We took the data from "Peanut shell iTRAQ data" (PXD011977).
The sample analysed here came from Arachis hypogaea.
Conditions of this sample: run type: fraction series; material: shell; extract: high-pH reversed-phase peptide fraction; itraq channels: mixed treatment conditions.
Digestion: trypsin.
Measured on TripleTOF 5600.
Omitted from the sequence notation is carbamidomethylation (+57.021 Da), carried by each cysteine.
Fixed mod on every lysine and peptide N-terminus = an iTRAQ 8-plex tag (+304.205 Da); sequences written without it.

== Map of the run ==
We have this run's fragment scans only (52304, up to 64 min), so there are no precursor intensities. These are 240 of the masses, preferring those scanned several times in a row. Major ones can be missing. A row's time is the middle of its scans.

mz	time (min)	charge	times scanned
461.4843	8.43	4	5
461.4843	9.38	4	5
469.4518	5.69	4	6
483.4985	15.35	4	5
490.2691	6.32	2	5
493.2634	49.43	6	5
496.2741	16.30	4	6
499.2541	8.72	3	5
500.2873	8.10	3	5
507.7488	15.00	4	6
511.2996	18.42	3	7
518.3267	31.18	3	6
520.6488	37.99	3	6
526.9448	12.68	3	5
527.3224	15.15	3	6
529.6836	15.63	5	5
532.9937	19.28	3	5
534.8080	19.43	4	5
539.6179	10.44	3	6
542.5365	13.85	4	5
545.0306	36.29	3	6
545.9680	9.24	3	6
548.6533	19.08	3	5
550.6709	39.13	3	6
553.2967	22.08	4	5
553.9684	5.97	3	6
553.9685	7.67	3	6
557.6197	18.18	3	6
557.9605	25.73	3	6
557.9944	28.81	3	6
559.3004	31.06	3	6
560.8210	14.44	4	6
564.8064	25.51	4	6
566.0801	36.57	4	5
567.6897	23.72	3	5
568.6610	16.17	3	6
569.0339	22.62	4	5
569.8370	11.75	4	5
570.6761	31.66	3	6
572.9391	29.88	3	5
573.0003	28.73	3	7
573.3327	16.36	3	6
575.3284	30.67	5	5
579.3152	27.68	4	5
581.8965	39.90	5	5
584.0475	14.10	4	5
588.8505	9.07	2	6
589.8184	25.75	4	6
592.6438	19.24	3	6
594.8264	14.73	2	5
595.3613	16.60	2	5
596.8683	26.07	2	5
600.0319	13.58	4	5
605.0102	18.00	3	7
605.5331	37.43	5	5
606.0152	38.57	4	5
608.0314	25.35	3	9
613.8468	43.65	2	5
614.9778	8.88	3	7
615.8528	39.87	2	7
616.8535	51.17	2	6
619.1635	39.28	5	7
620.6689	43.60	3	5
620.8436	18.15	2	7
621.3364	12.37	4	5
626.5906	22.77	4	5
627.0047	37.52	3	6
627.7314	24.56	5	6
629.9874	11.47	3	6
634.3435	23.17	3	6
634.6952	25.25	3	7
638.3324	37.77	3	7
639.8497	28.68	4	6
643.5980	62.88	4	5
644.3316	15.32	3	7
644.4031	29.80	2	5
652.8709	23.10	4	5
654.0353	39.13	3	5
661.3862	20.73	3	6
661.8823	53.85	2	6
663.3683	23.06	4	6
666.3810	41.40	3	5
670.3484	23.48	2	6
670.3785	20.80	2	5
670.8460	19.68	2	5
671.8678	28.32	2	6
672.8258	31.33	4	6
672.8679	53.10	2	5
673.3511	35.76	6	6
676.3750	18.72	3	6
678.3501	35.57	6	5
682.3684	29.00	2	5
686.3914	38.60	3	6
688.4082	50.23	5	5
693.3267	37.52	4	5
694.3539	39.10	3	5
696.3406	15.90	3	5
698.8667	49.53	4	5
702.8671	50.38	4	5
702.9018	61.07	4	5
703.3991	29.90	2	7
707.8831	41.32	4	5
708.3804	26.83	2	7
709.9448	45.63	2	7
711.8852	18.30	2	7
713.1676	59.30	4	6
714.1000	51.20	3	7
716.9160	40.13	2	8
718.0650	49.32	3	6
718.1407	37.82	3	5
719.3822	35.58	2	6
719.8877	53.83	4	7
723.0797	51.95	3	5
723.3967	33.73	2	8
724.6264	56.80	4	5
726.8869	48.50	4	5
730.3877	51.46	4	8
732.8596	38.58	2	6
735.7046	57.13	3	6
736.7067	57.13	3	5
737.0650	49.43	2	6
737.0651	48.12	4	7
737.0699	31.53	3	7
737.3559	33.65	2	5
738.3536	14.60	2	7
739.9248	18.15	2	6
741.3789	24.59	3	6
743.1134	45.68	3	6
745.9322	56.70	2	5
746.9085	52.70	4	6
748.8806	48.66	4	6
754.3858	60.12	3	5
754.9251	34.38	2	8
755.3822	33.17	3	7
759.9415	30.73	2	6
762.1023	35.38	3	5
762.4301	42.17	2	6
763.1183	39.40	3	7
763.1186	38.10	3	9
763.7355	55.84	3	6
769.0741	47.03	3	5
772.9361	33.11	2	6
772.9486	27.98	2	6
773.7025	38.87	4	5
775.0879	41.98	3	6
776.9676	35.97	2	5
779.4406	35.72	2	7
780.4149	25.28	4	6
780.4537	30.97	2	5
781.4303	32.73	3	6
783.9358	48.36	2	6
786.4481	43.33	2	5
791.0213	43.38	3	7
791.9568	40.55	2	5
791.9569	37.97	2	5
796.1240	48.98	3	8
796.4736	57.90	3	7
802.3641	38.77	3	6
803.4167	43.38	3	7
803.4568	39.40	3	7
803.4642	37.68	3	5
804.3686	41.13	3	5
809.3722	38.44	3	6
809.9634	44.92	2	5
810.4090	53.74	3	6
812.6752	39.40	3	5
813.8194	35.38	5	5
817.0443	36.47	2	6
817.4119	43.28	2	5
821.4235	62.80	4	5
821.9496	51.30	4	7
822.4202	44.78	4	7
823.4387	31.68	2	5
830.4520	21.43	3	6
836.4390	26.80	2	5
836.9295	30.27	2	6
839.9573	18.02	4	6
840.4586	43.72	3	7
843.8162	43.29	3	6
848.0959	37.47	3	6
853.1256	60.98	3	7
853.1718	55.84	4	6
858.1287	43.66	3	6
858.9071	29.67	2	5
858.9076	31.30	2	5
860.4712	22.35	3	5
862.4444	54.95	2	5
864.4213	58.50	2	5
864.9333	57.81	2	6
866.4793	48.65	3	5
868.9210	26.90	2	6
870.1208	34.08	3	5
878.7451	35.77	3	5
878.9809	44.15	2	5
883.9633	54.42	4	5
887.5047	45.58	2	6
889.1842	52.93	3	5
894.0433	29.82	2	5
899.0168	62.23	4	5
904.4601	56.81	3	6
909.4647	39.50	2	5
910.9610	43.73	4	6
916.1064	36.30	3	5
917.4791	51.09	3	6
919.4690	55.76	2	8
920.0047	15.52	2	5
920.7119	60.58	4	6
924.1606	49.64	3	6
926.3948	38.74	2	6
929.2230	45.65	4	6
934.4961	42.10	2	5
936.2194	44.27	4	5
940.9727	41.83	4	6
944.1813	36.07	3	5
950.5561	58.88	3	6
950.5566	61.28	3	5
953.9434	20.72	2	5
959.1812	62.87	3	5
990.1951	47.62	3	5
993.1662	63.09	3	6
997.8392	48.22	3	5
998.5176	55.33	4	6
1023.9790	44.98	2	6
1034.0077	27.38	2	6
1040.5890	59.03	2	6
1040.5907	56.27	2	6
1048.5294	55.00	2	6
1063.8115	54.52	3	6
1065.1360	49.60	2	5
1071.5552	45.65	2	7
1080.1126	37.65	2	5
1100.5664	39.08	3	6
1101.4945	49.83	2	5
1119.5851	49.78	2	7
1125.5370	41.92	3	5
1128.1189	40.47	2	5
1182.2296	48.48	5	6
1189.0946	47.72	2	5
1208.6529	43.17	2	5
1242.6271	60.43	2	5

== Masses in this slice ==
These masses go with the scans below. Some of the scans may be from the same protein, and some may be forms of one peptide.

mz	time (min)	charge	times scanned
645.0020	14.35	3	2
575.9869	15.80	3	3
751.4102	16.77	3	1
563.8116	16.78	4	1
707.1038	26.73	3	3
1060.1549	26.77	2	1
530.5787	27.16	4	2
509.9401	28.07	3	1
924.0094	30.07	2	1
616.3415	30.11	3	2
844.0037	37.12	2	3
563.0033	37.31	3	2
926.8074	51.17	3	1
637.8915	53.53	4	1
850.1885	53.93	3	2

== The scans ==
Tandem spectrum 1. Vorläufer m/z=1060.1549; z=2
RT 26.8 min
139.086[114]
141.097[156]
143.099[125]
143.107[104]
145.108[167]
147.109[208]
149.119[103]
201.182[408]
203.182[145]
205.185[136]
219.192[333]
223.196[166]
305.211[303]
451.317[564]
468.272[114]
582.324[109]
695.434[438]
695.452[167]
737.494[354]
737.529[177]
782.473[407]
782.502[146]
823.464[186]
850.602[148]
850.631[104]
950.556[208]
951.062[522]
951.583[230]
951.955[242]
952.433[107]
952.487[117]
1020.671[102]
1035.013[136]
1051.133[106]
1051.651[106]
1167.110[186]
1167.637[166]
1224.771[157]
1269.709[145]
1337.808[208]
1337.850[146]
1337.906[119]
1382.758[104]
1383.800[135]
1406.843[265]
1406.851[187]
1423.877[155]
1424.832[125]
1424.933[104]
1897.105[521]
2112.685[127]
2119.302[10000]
Candidate: KLTCIISPFK (confidence 0.90)
Protein: MD-2-related lipid-recognition domain-containing protein (Ahy_B07g088299, A0A444YE32)
Peaks accounted for:
305.21: tag ion
451.32: y_1
695.43: y_3
782.47: y_4
850.60: b_2
1051.13: parent-H2O++
1051.65: parent-NH3++
1224.77: b_5
1269.71: y_8
1337.85: b_6
1406.85: b_7-H2O
2119.30: parent

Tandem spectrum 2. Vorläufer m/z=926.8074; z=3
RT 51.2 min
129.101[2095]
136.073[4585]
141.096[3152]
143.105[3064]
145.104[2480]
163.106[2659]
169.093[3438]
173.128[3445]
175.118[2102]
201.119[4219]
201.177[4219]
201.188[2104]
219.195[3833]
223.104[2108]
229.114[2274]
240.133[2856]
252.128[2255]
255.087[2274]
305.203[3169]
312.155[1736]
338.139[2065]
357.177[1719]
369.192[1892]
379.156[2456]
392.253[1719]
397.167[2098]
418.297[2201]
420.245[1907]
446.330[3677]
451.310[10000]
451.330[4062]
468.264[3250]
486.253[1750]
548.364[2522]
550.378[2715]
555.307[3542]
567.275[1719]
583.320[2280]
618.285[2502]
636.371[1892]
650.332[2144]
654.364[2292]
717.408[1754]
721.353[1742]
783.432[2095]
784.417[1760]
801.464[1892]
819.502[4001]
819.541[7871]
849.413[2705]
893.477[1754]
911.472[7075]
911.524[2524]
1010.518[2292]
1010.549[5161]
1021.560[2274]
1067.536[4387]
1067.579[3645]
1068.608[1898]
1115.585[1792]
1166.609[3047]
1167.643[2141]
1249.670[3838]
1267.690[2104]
Candidate: ESEAQAQAMVNETLLQLEEANR (confidence 0.25); else SSIGRWSRAQASSAEGDYNK (confidence 0.20)
Protein: Interactor of constitutive active ROPs 3 (Ahy_A03g016829, A0A445E4N7), if the peptide is right
Peaks accounted for, assuming the first:
175.12: y_1
357.18: y_6-H2O++
618.29: y_5
650.33: b_3
721.35: b_4
849.41: b_5
1067.58: y_9-H2O

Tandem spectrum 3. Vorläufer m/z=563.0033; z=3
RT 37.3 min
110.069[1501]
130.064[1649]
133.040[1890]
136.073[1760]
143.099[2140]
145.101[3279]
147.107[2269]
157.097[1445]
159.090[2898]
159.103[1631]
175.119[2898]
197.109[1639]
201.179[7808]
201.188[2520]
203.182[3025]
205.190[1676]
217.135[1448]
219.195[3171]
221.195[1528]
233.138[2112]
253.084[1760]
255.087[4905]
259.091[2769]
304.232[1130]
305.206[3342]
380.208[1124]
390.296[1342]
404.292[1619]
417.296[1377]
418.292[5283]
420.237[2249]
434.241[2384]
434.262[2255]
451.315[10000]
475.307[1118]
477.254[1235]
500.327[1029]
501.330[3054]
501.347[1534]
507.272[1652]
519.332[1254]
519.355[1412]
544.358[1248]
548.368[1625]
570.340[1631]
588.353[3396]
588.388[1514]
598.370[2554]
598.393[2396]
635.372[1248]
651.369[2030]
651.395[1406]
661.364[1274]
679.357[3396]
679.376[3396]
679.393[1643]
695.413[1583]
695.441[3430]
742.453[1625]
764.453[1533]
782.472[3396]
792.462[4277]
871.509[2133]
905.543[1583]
Compared with scan 1, the neutral mass is about 432.31 Da lighter. Recurring here: scan 1's y_1, y_3 and y_4. Shifted by that mass: scan 1's b_2 to 418.29 (b_1 here), b_5 to 792.46 (b_4 here), b_6 to 905.54 (b_5 here).
Candidate: LTCIISPFK (confidence 0.99)
Protein: MD-2-related lipid-recognition domain-containing protein (Ahy_B07g088299, A0A444YE32)
Peaks accounted for:
418.29: b_1
451.32: y_1
501.33: b_2-H2O
598.39: y_2
661.36: b_3-H2O
679.38: b_3
695.44: y_3
782.47: y_4
792.46: b_4
905.54: b_5

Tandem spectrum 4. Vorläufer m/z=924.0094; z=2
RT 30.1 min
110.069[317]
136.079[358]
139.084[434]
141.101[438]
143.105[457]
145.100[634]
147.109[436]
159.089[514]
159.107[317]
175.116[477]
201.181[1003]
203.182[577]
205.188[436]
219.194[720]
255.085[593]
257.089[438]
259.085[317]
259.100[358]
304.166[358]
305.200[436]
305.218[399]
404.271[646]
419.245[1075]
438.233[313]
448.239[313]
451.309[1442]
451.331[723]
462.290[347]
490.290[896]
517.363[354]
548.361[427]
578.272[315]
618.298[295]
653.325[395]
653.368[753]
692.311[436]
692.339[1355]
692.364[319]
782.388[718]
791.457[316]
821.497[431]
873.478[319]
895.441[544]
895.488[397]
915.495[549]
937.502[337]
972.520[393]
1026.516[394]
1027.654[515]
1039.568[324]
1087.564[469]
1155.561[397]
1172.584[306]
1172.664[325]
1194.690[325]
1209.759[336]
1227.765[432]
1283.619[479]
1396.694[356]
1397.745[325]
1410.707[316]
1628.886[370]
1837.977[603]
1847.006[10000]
Candidate: NAYELMEQIK (confidence 0.99)
Protein: Interactor of constitutive active ROPs 3 (Ahy_A03g016829, A0A445E4N7)
Peaks accounted for:
419.25: b_1
451.31: y_1
462.29: a_2
490.29: b_2
653.37: b_3
782.39: b_4
821.50: y_4
895.49: b_5
915.50: parent-NH3++
1026.52: b_6
1155.56: b_7
1194.69: y_7
1283.62: b_8
1396.69: b_9
1847.01: parent

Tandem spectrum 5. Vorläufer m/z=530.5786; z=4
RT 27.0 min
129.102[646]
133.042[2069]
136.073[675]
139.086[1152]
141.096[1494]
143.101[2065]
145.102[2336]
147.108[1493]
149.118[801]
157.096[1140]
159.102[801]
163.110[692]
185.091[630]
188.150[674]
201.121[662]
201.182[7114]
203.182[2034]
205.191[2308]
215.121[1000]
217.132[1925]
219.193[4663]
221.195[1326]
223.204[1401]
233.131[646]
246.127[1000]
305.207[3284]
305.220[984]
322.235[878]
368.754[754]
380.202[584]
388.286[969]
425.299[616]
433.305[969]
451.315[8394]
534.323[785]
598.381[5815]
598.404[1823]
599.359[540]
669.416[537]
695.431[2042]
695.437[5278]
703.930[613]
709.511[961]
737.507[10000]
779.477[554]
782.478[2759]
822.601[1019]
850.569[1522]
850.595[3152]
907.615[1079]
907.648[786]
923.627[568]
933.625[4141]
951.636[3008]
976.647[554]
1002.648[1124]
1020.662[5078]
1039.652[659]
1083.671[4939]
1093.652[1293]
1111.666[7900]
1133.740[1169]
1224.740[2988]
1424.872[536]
The same neutral mass as scan 1, in a different charge state and at about the same time. Shared peaks include that scan's b_2, y_1, y_3 and y_4.
Candidate: KLTCIISPFK (confidence 0.99)
Protein: MD-2-related lipid-recognition domain-containing protein (Ahy_B07g088299, A0A444YE32)
Peaks accounted for:
133.04: imm. C(cam)
157.10: SP-CO internal
185.09: SP internal
201.12: IS internal
305.21: tag ion
433.31: y_1-H2O
451.32: y_1
598.38: y_2
669.42: b_6++
695.44: y_3
703.93: b_7-H2O++
709.51: a_1
737.51: b_1
782.48: y_4
822.60: a_2
850.60: b_2
923.63: a_3
933.63: b_3-H2O
951.64: b_3
1083.67: a_4
1093.65: b_4-H2O
1111.67: b_4
1224.74: b_5
1424.87: b_7

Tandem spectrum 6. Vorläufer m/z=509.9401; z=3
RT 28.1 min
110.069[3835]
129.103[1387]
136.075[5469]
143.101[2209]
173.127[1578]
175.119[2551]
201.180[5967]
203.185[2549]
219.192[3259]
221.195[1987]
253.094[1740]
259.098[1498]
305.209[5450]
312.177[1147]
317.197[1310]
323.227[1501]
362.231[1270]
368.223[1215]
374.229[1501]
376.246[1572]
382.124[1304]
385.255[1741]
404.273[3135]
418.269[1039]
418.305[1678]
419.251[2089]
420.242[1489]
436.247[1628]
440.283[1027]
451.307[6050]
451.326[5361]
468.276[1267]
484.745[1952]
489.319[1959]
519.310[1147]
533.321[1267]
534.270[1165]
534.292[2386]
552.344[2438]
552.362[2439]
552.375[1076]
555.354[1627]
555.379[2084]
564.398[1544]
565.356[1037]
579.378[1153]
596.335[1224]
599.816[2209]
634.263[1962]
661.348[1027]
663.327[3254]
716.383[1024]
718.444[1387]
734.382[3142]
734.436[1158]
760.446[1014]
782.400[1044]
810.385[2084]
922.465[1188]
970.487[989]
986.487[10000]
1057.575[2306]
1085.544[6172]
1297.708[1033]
Candidate: NDEFYGLPLR (confidence 0.80)
Protein: Nucleobase-ascorbate transporter (Ahy_A08g037863, A0A445BS51), if the peptide is right
Peaks accounted for:
136.08: imm. Y
175.12: y_1
368.22: y_3-NH3
385.26: y_3
419.25: b_1
534.29: b_2
555.35: y_5
663.33: b_3
782.40: a_4
810.39: b_4

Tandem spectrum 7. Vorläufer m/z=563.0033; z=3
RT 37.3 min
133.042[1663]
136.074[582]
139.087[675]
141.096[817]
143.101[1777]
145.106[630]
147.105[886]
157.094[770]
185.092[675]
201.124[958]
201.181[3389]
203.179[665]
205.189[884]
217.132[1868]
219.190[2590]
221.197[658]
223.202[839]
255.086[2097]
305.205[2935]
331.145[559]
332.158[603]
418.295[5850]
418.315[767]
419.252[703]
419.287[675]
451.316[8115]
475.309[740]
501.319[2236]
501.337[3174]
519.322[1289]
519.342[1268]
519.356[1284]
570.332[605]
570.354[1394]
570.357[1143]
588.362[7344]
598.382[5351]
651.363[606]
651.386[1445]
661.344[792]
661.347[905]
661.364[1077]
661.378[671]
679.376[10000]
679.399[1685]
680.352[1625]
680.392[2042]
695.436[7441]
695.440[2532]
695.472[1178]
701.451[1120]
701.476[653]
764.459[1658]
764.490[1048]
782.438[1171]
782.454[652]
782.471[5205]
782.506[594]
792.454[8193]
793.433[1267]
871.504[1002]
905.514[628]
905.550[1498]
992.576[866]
The same precursor as scan 3 and at about the same time. Shared peaks include that scan's b_1, b_3, b_4, b_5, y_1, y_2, y_3 and y_4.
Candidate: LTCIISPFK (confidence 0.99)
Protein: MD-2-related lipid-recognition domain-containing protein (Ahy_B07g088299, A0A444YE32)
Peaks accounted for:
133.04: imm. C(cam)
185.09: SP internal
201.12: IS internal
332.16: SPF internal
418.30: b_1
451.32: y_1
501.34: b_2-H2O
519.34: b_2
598.38: y_2
651.39: a_3
661.36: b_3-H2O
679.38: b_3
695.44: y_3
764.46: y_4-H2O
782.47: y_4
792.45: b_4
905.55: b_5
992.58: b_6

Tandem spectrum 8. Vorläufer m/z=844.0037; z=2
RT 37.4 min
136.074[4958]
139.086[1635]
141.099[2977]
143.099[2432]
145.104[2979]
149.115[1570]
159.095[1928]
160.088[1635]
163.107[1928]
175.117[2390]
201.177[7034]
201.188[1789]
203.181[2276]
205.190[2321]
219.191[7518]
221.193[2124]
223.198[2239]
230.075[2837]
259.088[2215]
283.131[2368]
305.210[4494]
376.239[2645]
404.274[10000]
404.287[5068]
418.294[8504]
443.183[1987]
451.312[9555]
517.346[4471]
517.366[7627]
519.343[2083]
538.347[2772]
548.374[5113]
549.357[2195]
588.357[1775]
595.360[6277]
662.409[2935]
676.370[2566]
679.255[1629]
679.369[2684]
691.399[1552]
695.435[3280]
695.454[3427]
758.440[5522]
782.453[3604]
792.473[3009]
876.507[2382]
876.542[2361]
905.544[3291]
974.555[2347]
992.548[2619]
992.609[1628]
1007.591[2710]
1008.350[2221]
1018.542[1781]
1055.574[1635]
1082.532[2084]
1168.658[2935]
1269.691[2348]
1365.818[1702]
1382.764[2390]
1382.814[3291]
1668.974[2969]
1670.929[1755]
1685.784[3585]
The same neutral mass as scan 3, at another charge and at about the same time. The peaks in common include scan 3's b_1, b_3, b_4, b_5, y_1, y_3 and y_4.
Candidate: LTCIISPFK (confidence 0.98)
Protein: MD-2-related lipid-recognition domain-containing protein (Ahy_B07g088299, A0A444YE32)
Peaks accounted for:
305.21: tag ion
418.29: b_1
451.31: y_1
519.34: b_2
679.37: b_3
695.44: y_3
782.45: y_4
792.47: b_4
905.54: b_5
974.56: b_6-H2O
1168.66: y_7
1269.69: y_8

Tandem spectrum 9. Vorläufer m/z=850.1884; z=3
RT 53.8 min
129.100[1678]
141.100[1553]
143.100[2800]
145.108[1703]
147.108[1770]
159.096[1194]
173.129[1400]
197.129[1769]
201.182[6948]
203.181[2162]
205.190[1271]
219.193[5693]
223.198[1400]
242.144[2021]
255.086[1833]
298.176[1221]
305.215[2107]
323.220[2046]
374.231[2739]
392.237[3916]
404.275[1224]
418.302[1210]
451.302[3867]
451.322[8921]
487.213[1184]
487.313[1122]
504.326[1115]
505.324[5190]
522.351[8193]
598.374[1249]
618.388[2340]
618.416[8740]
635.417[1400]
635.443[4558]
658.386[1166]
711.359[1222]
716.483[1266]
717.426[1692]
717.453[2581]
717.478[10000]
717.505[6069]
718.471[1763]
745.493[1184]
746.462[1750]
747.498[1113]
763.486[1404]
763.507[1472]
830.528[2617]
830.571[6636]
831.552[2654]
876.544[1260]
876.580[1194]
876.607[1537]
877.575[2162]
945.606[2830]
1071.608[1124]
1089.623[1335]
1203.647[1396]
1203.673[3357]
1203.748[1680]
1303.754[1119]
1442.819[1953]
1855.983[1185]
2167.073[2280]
Candidate: SILVLN(+0.98)GSGGVGTLVIQLAK (confidence 0.95)
Protein: Enoyl reductase (ER) domain-containing protein (Ahy_B03g062760, A0A444ZV87)
Peaks accounted for:
305.22: tag ion
392.24: b_1
451.32: y_1
487.31: b_2-H2O
505.32: b_2
522.35: y_2
618.42: b_3
635.44: y_3
717.48: b_4
745.49: y_4-H2O
746.46: y_4-NH3
763.51: y_4
830.57: b_5
876.58: y_5
945.61: b_6
1203.67: b_10
1442.82: b_13-H2O

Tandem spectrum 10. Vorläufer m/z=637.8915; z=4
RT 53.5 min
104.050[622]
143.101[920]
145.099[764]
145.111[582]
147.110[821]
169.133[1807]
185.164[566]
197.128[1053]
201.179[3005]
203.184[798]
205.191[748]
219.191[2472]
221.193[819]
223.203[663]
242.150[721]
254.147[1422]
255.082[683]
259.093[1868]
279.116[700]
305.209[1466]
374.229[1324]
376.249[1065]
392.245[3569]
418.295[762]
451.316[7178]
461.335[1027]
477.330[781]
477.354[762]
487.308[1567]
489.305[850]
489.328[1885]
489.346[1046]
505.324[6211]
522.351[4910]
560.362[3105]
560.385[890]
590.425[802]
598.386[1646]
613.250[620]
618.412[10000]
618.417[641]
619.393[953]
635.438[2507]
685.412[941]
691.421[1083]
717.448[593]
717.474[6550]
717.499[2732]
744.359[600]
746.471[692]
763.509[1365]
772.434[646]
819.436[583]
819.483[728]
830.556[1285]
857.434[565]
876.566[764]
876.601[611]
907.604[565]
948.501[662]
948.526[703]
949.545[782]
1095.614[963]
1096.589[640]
The same neutral mass as scan 9, in a different charge state and at about the same time. The peaks in common include that scan's b_3, b_4, b_5, y_1, y_2, y_3, y_4 and y_5.
Candidate: SILVLN(+0.98)GSGGVGTLVIQLAK (confidence 0.75)
Protein: Enoyl reductase (ER) domain-containing protein (Ahy_B03g062760, A0A444ZV87), if the peptide is right
Peaks accounted for:
242.15: IQ internal
305.21: tag ion
392.25: b_1
451.32: y_1
477.33: a_2
487.31: b_2-H2O
505.32: b_2
522.35: y_2
590.43: a_3
618.41: b_3
635.44: y_3
717.47: b_4
746.47: y_4-NH3
763.51: y_4
830.56: b_5
876.57: y_5

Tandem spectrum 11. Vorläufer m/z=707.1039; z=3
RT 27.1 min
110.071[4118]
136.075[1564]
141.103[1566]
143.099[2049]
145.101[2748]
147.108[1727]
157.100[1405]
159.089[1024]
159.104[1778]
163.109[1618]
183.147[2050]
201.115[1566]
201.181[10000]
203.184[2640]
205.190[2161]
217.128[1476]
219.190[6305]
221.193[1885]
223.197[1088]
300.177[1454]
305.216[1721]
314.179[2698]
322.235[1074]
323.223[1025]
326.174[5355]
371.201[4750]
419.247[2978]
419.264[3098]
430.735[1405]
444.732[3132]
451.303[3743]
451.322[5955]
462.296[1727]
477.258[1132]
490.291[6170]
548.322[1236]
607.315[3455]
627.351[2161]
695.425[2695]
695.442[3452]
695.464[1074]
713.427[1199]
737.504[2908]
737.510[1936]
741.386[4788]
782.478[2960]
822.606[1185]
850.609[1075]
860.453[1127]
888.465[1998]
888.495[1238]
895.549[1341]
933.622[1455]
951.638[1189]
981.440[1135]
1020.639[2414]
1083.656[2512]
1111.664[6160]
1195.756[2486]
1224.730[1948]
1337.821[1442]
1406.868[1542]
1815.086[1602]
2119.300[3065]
The same neutral mass as scan 5, in a different charge state and at about the same time. Recurring here: scan 5's b_1, b_2, b_3, b_4, y_1, y_3 and y_4.
Candidate: KLTCIISPFK (confidence 0.99)
Protein: MD-2-related lipid-recognition domain-containing protein (Ahy_B07g088299, A0A444YE32)
Peaks accounted for:
451.32: y_1
695.44: y_3
737.51: b_1
782.48: y_4
822.61: a_2
850.61: b_2
895.55: y_5
933.62: b_3-H2O
951.64: b_3
1111.66: b_4
1337.82: b_6
1406.87: b_7-H2O
2119.30: parent

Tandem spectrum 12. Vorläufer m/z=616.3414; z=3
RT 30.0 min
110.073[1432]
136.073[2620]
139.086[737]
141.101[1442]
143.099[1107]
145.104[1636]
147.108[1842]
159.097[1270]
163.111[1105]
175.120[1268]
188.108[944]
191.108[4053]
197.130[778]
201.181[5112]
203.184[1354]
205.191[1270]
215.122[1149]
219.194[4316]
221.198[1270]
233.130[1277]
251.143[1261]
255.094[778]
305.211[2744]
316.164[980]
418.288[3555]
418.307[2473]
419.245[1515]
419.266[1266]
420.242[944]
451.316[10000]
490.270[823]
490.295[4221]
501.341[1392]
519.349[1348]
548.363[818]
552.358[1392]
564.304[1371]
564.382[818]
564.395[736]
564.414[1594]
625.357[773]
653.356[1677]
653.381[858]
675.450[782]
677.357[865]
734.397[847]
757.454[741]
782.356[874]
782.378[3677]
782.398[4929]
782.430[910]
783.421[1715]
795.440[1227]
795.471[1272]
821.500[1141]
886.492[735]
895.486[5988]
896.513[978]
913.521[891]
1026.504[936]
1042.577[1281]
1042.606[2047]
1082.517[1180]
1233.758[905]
The same neutral mass as scan 4, at another charge and at about the same time. Recurring here: scan 4's b_2, b_3, b_4, b_5, b_6, y_1 and y_4.
Candidate: NAYELMEQIK (confidence 0.99)
Protein: Interactor of constitutive active ROPs 3 (Ahy_A03g016829, A0A445E4N7)
Peaks accounted for:
136.07: imm. Y
305.21: tag ion
451.32: y_1
490.30: b_2
564.40: y_2
625.36: a_3
653.36: b_3
782.40: b_4
821.50: y_4
895.49: b_5
1026.50: b_6

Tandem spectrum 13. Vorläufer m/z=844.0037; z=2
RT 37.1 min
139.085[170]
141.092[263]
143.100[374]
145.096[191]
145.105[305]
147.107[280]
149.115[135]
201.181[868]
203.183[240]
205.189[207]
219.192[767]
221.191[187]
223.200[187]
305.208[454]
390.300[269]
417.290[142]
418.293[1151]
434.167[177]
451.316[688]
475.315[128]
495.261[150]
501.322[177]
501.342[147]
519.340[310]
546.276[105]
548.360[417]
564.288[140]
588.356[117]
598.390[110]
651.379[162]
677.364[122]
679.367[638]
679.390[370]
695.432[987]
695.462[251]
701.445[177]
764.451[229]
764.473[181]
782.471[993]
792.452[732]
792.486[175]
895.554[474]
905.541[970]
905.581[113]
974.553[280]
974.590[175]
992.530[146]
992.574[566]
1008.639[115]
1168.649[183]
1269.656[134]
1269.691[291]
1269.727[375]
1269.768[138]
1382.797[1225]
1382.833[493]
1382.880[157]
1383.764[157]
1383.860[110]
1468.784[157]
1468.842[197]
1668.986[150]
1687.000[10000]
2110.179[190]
The same precursor as scan 8 and at about the same time. Recurring here: scan 8's b_1, b_2, b_3, b_5, y_1, y_3, y_4 and y_7.
Candidate: LTCIISPFK (confidence 0.99)
Protein: MD-2-related lipid-recognition domain-containing protein (Ahy_B07g088299, A0A444YE32)
Peaks accounted for:
390.30: a_1
418.29: b_1
451.32: y_1
501.34: b_2-H2O
519.34: b_2
598.39: y_2
651.38: a_3
679.37: b_3
695.43: y_3
764.45: y_4-H2O
782.47: y_4
792.45: b_4
895.55: y_5
905.54: b_5
974.55: b_6-H2O
992.57: b_6
1008.64: y_6
1168.65: y_7
1269.73: y_8
1687.00: parent

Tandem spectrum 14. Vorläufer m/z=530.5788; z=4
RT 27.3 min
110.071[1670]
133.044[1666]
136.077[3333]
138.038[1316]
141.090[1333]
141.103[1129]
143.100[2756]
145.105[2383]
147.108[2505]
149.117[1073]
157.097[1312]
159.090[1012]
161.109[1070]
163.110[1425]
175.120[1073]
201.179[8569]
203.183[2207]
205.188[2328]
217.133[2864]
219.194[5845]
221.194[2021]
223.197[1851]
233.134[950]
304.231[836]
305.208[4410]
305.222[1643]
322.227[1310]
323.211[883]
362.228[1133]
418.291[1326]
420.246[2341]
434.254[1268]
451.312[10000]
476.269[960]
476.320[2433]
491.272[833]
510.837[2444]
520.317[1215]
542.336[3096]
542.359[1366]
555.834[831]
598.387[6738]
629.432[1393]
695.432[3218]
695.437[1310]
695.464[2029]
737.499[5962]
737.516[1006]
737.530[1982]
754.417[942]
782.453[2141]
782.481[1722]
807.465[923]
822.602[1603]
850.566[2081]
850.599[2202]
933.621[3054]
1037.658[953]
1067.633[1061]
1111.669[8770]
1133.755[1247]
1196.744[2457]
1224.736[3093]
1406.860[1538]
Same precursor as scan 5 and at about the same time. Recurring here: scan 5's b_1, b_2, b_4, b_5, y_1, y_2, y_3 and y_4.
Candidate: KLTCIISPFK (confidence 0.99)
Protein: MD-2-related lipid-recognition domain-containing protein (Ahy_B07g088299, A0A444YE32)
Peaks accounted for:
133.04: imm. C(cam)
451.31: y_1
476.32: b_3++
598.39: y_2
695.44: y_3
737.52: b_1
782.48: y_4
822.60: a_2
850.60: b_2
933.62: b_3-H2O
1111.67: b_4
1224.74: b_5
1406.86: b_7-H2O

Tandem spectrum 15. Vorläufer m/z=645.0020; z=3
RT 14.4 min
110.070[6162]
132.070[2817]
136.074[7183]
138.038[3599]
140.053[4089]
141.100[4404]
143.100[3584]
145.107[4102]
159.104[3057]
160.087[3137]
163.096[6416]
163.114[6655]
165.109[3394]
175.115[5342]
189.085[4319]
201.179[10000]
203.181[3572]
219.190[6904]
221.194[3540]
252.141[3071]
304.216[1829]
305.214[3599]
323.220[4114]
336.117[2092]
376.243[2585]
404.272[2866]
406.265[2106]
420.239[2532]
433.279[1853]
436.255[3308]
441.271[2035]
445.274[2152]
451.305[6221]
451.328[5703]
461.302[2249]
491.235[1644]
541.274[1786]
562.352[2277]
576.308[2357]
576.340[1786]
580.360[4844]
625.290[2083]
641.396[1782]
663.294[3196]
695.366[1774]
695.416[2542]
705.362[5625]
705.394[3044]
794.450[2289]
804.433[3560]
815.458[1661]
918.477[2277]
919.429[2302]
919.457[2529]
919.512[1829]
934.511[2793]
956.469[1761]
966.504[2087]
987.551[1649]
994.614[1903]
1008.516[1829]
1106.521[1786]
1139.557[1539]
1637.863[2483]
Candidate: VGDEVYGDVN(+0.98)EK (confidence 0.98)
Protein: Enoyl reductase (ER) domain-containing protein (Ahy_B03g062760, A0A444ZV87)
Peaks accounted for:
136.07: imm. Y
305.21: tag ion
461.30: b_2
562.35: y_2-H2O
576.34: b_3
580.36: y_2
705.36: b_4
794.45: y_4
804.43: b_5
966.50: y_6
1139.56: b_8

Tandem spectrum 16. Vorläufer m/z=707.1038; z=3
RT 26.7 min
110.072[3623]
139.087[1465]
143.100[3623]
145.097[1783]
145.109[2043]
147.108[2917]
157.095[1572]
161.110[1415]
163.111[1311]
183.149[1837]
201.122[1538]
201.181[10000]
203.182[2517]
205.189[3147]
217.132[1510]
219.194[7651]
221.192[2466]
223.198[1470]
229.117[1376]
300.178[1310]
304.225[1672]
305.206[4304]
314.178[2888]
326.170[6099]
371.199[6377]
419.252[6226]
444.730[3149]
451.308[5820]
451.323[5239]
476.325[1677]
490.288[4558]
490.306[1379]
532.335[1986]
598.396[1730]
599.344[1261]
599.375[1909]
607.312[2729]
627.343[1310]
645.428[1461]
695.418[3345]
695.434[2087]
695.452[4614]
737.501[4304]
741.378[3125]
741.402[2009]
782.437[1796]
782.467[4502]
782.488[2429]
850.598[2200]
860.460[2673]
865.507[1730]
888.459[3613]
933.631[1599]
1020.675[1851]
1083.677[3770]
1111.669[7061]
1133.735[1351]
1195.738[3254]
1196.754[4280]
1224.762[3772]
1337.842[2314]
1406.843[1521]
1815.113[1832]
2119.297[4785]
Same precursor as scan 11 and at about the same time. The peaks in common include scan 11's b_1, b_2, b_4, b_6, y_1, y_3 and y_4.
Candidate: KLTCIISPFK (confidence 0.99)
Protein: MD-2-related lipid-recognition domain-containing protein (Ahy_B07g088299, A0A444YE32)
Peaks accounted for:
451.32: y_1
476.33: b_3++
598.40: y_2
695.43: y_3
737.50: b_1
782.47: y_4
850.60: b_2
933.63: b_3-H2O
1083.68: a_4
1111.67: b_4
1196.75: a_5
1224.76: b_5
1337.84: b_6
1406.84: b_7-H2O
2119.30: parent

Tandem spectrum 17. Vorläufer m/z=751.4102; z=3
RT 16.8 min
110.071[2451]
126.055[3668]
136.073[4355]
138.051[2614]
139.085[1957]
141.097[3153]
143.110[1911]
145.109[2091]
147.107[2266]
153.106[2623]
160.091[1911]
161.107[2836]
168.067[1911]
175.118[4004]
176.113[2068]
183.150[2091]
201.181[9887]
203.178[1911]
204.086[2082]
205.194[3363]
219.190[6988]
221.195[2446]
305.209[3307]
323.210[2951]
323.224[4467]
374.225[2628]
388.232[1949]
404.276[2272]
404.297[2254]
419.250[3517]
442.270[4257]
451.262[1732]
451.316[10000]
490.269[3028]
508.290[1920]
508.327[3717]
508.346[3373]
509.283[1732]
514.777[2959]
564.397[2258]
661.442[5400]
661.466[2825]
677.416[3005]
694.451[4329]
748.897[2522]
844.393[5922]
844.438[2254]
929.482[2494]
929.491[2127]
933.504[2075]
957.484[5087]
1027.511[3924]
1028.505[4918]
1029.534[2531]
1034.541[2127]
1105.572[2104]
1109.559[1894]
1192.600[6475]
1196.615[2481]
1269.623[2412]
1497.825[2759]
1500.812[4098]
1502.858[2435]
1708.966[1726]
Candidate: HGQCGIAIEASYPIK (confidence 0.99)
Protein: Vignain (Ahy_A01g002536, A0A445EQV5)
Peaks accounted for:
110.07: imm. H
136.07: imm. Y
305.21: tag ion
442.27: b_1
451.32: y_1
564.40: y_2
661.47: y_3
844.39: b_5
929.49: a_6
957.48: b_6
1028.51: b_7

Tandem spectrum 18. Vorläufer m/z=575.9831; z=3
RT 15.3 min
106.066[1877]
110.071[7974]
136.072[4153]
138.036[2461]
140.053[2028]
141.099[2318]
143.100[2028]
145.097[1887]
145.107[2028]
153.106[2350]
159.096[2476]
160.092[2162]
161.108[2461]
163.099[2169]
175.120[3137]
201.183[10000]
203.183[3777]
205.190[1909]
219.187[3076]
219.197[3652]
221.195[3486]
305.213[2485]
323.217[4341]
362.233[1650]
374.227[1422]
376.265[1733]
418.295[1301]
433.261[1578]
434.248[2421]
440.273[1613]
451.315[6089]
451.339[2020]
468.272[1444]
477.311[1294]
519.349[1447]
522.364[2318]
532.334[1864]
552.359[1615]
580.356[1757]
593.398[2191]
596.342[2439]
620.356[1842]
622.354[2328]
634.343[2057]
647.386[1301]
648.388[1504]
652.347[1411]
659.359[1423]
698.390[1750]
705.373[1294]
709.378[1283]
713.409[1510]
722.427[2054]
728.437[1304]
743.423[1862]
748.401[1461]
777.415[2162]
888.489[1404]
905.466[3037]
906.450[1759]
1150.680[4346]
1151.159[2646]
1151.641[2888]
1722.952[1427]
Candidate: EEAAAEVEAAK (confidence 0.90)
Protein: Interactor of constitutive active ROPs 3 (Ahy_A03g016829, A0A445E4N7)
Peaks accounted for:
305.21: tag ion
434.25: b_1
451.32: y_1
522.36: y_2
593.40: y_3
634.34: b_3
705.37: b_4
722.43: y_4
905.47: b_6

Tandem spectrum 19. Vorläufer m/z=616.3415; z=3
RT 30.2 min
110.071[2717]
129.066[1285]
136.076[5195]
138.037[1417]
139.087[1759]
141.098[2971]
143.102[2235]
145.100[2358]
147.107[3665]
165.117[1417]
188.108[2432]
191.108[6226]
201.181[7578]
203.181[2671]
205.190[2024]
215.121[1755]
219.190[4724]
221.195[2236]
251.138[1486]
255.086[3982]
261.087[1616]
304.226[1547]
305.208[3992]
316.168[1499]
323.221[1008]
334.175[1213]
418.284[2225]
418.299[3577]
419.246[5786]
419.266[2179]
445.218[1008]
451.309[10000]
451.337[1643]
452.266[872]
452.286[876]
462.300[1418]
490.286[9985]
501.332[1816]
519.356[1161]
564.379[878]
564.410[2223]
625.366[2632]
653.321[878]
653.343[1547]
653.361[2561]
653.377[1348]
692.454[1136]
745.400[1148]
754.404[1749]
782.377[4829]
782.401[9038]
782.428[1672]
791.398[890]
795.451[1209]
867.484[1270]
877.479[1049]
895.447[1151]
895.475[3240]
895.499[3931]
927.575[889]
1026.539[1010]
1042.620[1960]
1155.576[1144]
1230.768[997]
Same precursor as scan 12 and at about the same time. Recurring here: scan 12's b_2, b_3, b_4 and b_5.
Candidate: NAYELMEQIK (confidence 0.99)
Protein: Interactor of constitutive active ROPs 3 (Ahy_A03g016829, A0A445E4N7)
Peaks accounted for:
136.08: imm. Y
462.30: a_2
490.29: b_2
564.41: y_2
625.37: a_3
653.36: b_3
692.45: y_3
754.40: a_4
782.40: b_4
877.48: b_5-H2O
895.48: b_5
1026.54: b_6
1155.58: b_7

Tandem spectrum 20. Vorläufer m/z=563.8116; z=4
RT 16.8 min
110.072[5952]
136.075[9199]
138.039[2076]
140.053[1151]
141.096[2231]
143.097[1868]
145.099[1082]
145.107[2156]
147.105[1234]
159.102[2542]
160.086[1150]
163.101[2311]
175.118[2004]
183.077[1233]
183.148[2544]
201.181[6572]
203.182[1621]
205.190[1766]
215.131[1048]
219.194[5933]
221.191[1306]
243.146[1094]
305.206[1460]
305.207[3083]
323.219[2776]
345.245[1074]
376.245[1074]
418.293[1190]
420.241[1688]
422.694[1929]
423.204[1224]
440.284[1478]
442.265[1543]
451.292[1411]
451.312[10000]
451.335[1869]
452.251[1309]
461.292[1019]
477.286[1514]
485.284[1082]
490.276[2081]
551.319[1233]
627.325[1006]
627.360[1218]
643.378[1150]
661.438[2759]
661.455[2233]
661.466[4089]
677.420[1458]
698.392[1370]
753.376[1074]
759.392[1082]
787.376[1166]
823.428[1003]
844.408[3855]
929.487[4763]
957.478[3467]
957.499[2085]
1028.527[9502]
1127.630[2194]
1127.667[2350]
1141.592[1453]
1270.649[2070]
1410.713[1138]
Same neutral mass as scan 17, at another charge and at about the same time. The peaks in common include scan 17's b_1, b_5, b_6, b_7, y_1 and y_3.
Candidate: HGQCGIAIEASYPIK (confidence 0.99)
Protein: Vignain (Ahy_A01g002536, A0A445EQV5)
Peaks accounted for:
110.07: imm. H
136.08: imm. Y
442.27: b_1
451.31: y_1
627.33: b_9-NH3++
627.36: b_3
661.46: y_3
787.38: b_4
844.41: b_5
929.49: a_6
957.48: b_6
1028.53: b_7
1141.59: b_8
1270.65: b_9
1410.71: b_11-H2O

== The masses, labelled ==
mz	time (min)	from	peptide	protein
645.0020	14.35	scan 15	VGDEVYGDVN(+0.98)EK	Enoyl reductase (ER) domain-containing protein (A0A444ZV87)
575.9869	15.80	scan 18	EEAAAEVEAAK	Interactor of constitutive active ROPs 3 (A0A445E4N7)
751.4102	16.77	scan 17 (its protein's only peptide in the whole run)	HGQCGIAIEASYPIK	Vignain (A0A445EQV5) (rests on one peptide)
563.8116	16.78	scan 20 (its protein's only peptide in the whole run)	HGQCGIAIEASYPIK	Vignain (A0A445EQV5) (rests on one peptide)
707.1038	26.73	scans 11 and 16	KLTCIISPFK	MD-2-related lipid-recognition domain-containing protein (A0A444YE32)
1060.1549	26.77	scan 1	KLTCIISPFK	MD-2-related lipid-recognition domain-containing protein (A0A444YE32)
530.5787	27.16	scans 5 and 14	KLTCIISPFK	MD-2-related lipid-recognition domain-containing protein (A0A444YE32)
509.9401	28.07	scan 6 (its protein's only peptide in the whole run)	NDEFYGLPLR (uncertain)	Nucleobase-ascorbate transporter (A0A445BS51), if the peptide is right (rests on one peptide)
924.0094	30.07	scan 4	NAYELMEQIK	Interactor of constitutive active ROPs 3 (A0A445E4N7)
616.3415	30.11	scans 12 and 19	NAYELMEQIK	Interactor of constitutive active ROPs 3 (A0A445E4N7)
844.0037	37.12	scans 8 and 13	LTCIISPFK	MD-2-related lipid-recognition domain-containing protein (A0A444YE32)
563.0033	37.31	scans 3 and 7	LTCIISPFK	MD-2-related lipid-recognition domain-containing protein (A0A444YE32)
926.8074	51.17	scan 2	ESEAQAQAMVNETLLQLEEANR (only a guess)	Interactor of constitutive active ROPs 3 (A0A445E4N7), if the peptide is right
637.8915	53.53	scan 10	SILVLN(+0.98)GSGGVGTLVIQLAK (uncertain)	Enoyl reductase (ER) domain-containing protein (A0A444ZV87), if the peptide is right
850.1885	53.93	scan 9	SILVLN(+0.98)GSGGVGTLVIQLAK	Enoyl reductase (ER) domain-containing protein (A0A444ZV87)

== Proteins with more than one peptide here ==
- Scans 1, 3, 5, 7, 8, 11, 13, 14 and 16: 2 peptides of MD-2-related lipid-recognition domain-containing protein (Ahy_B07g088299, A0A444YE32). These scans cover residues 142-151 of its 158 residues.
- Scans 4, 12, 18 and 19: 2 peptides of Interactor of constitutive active ROPs 3 (Ahy_A03g016829, A0A445E4N7). These scans cover residues 356-365 and 478-488 of its 611 residues. Scan 2 may belong here too.
- Scans 9 and 15: 2 peptides of Enoyl reductase (ER) domain-containing protein (Ahy_B03g062760, A0A444ZV87). These scans cover residues 159-170 and 228-247 of its 385 residues. Scan 10 may belong here too.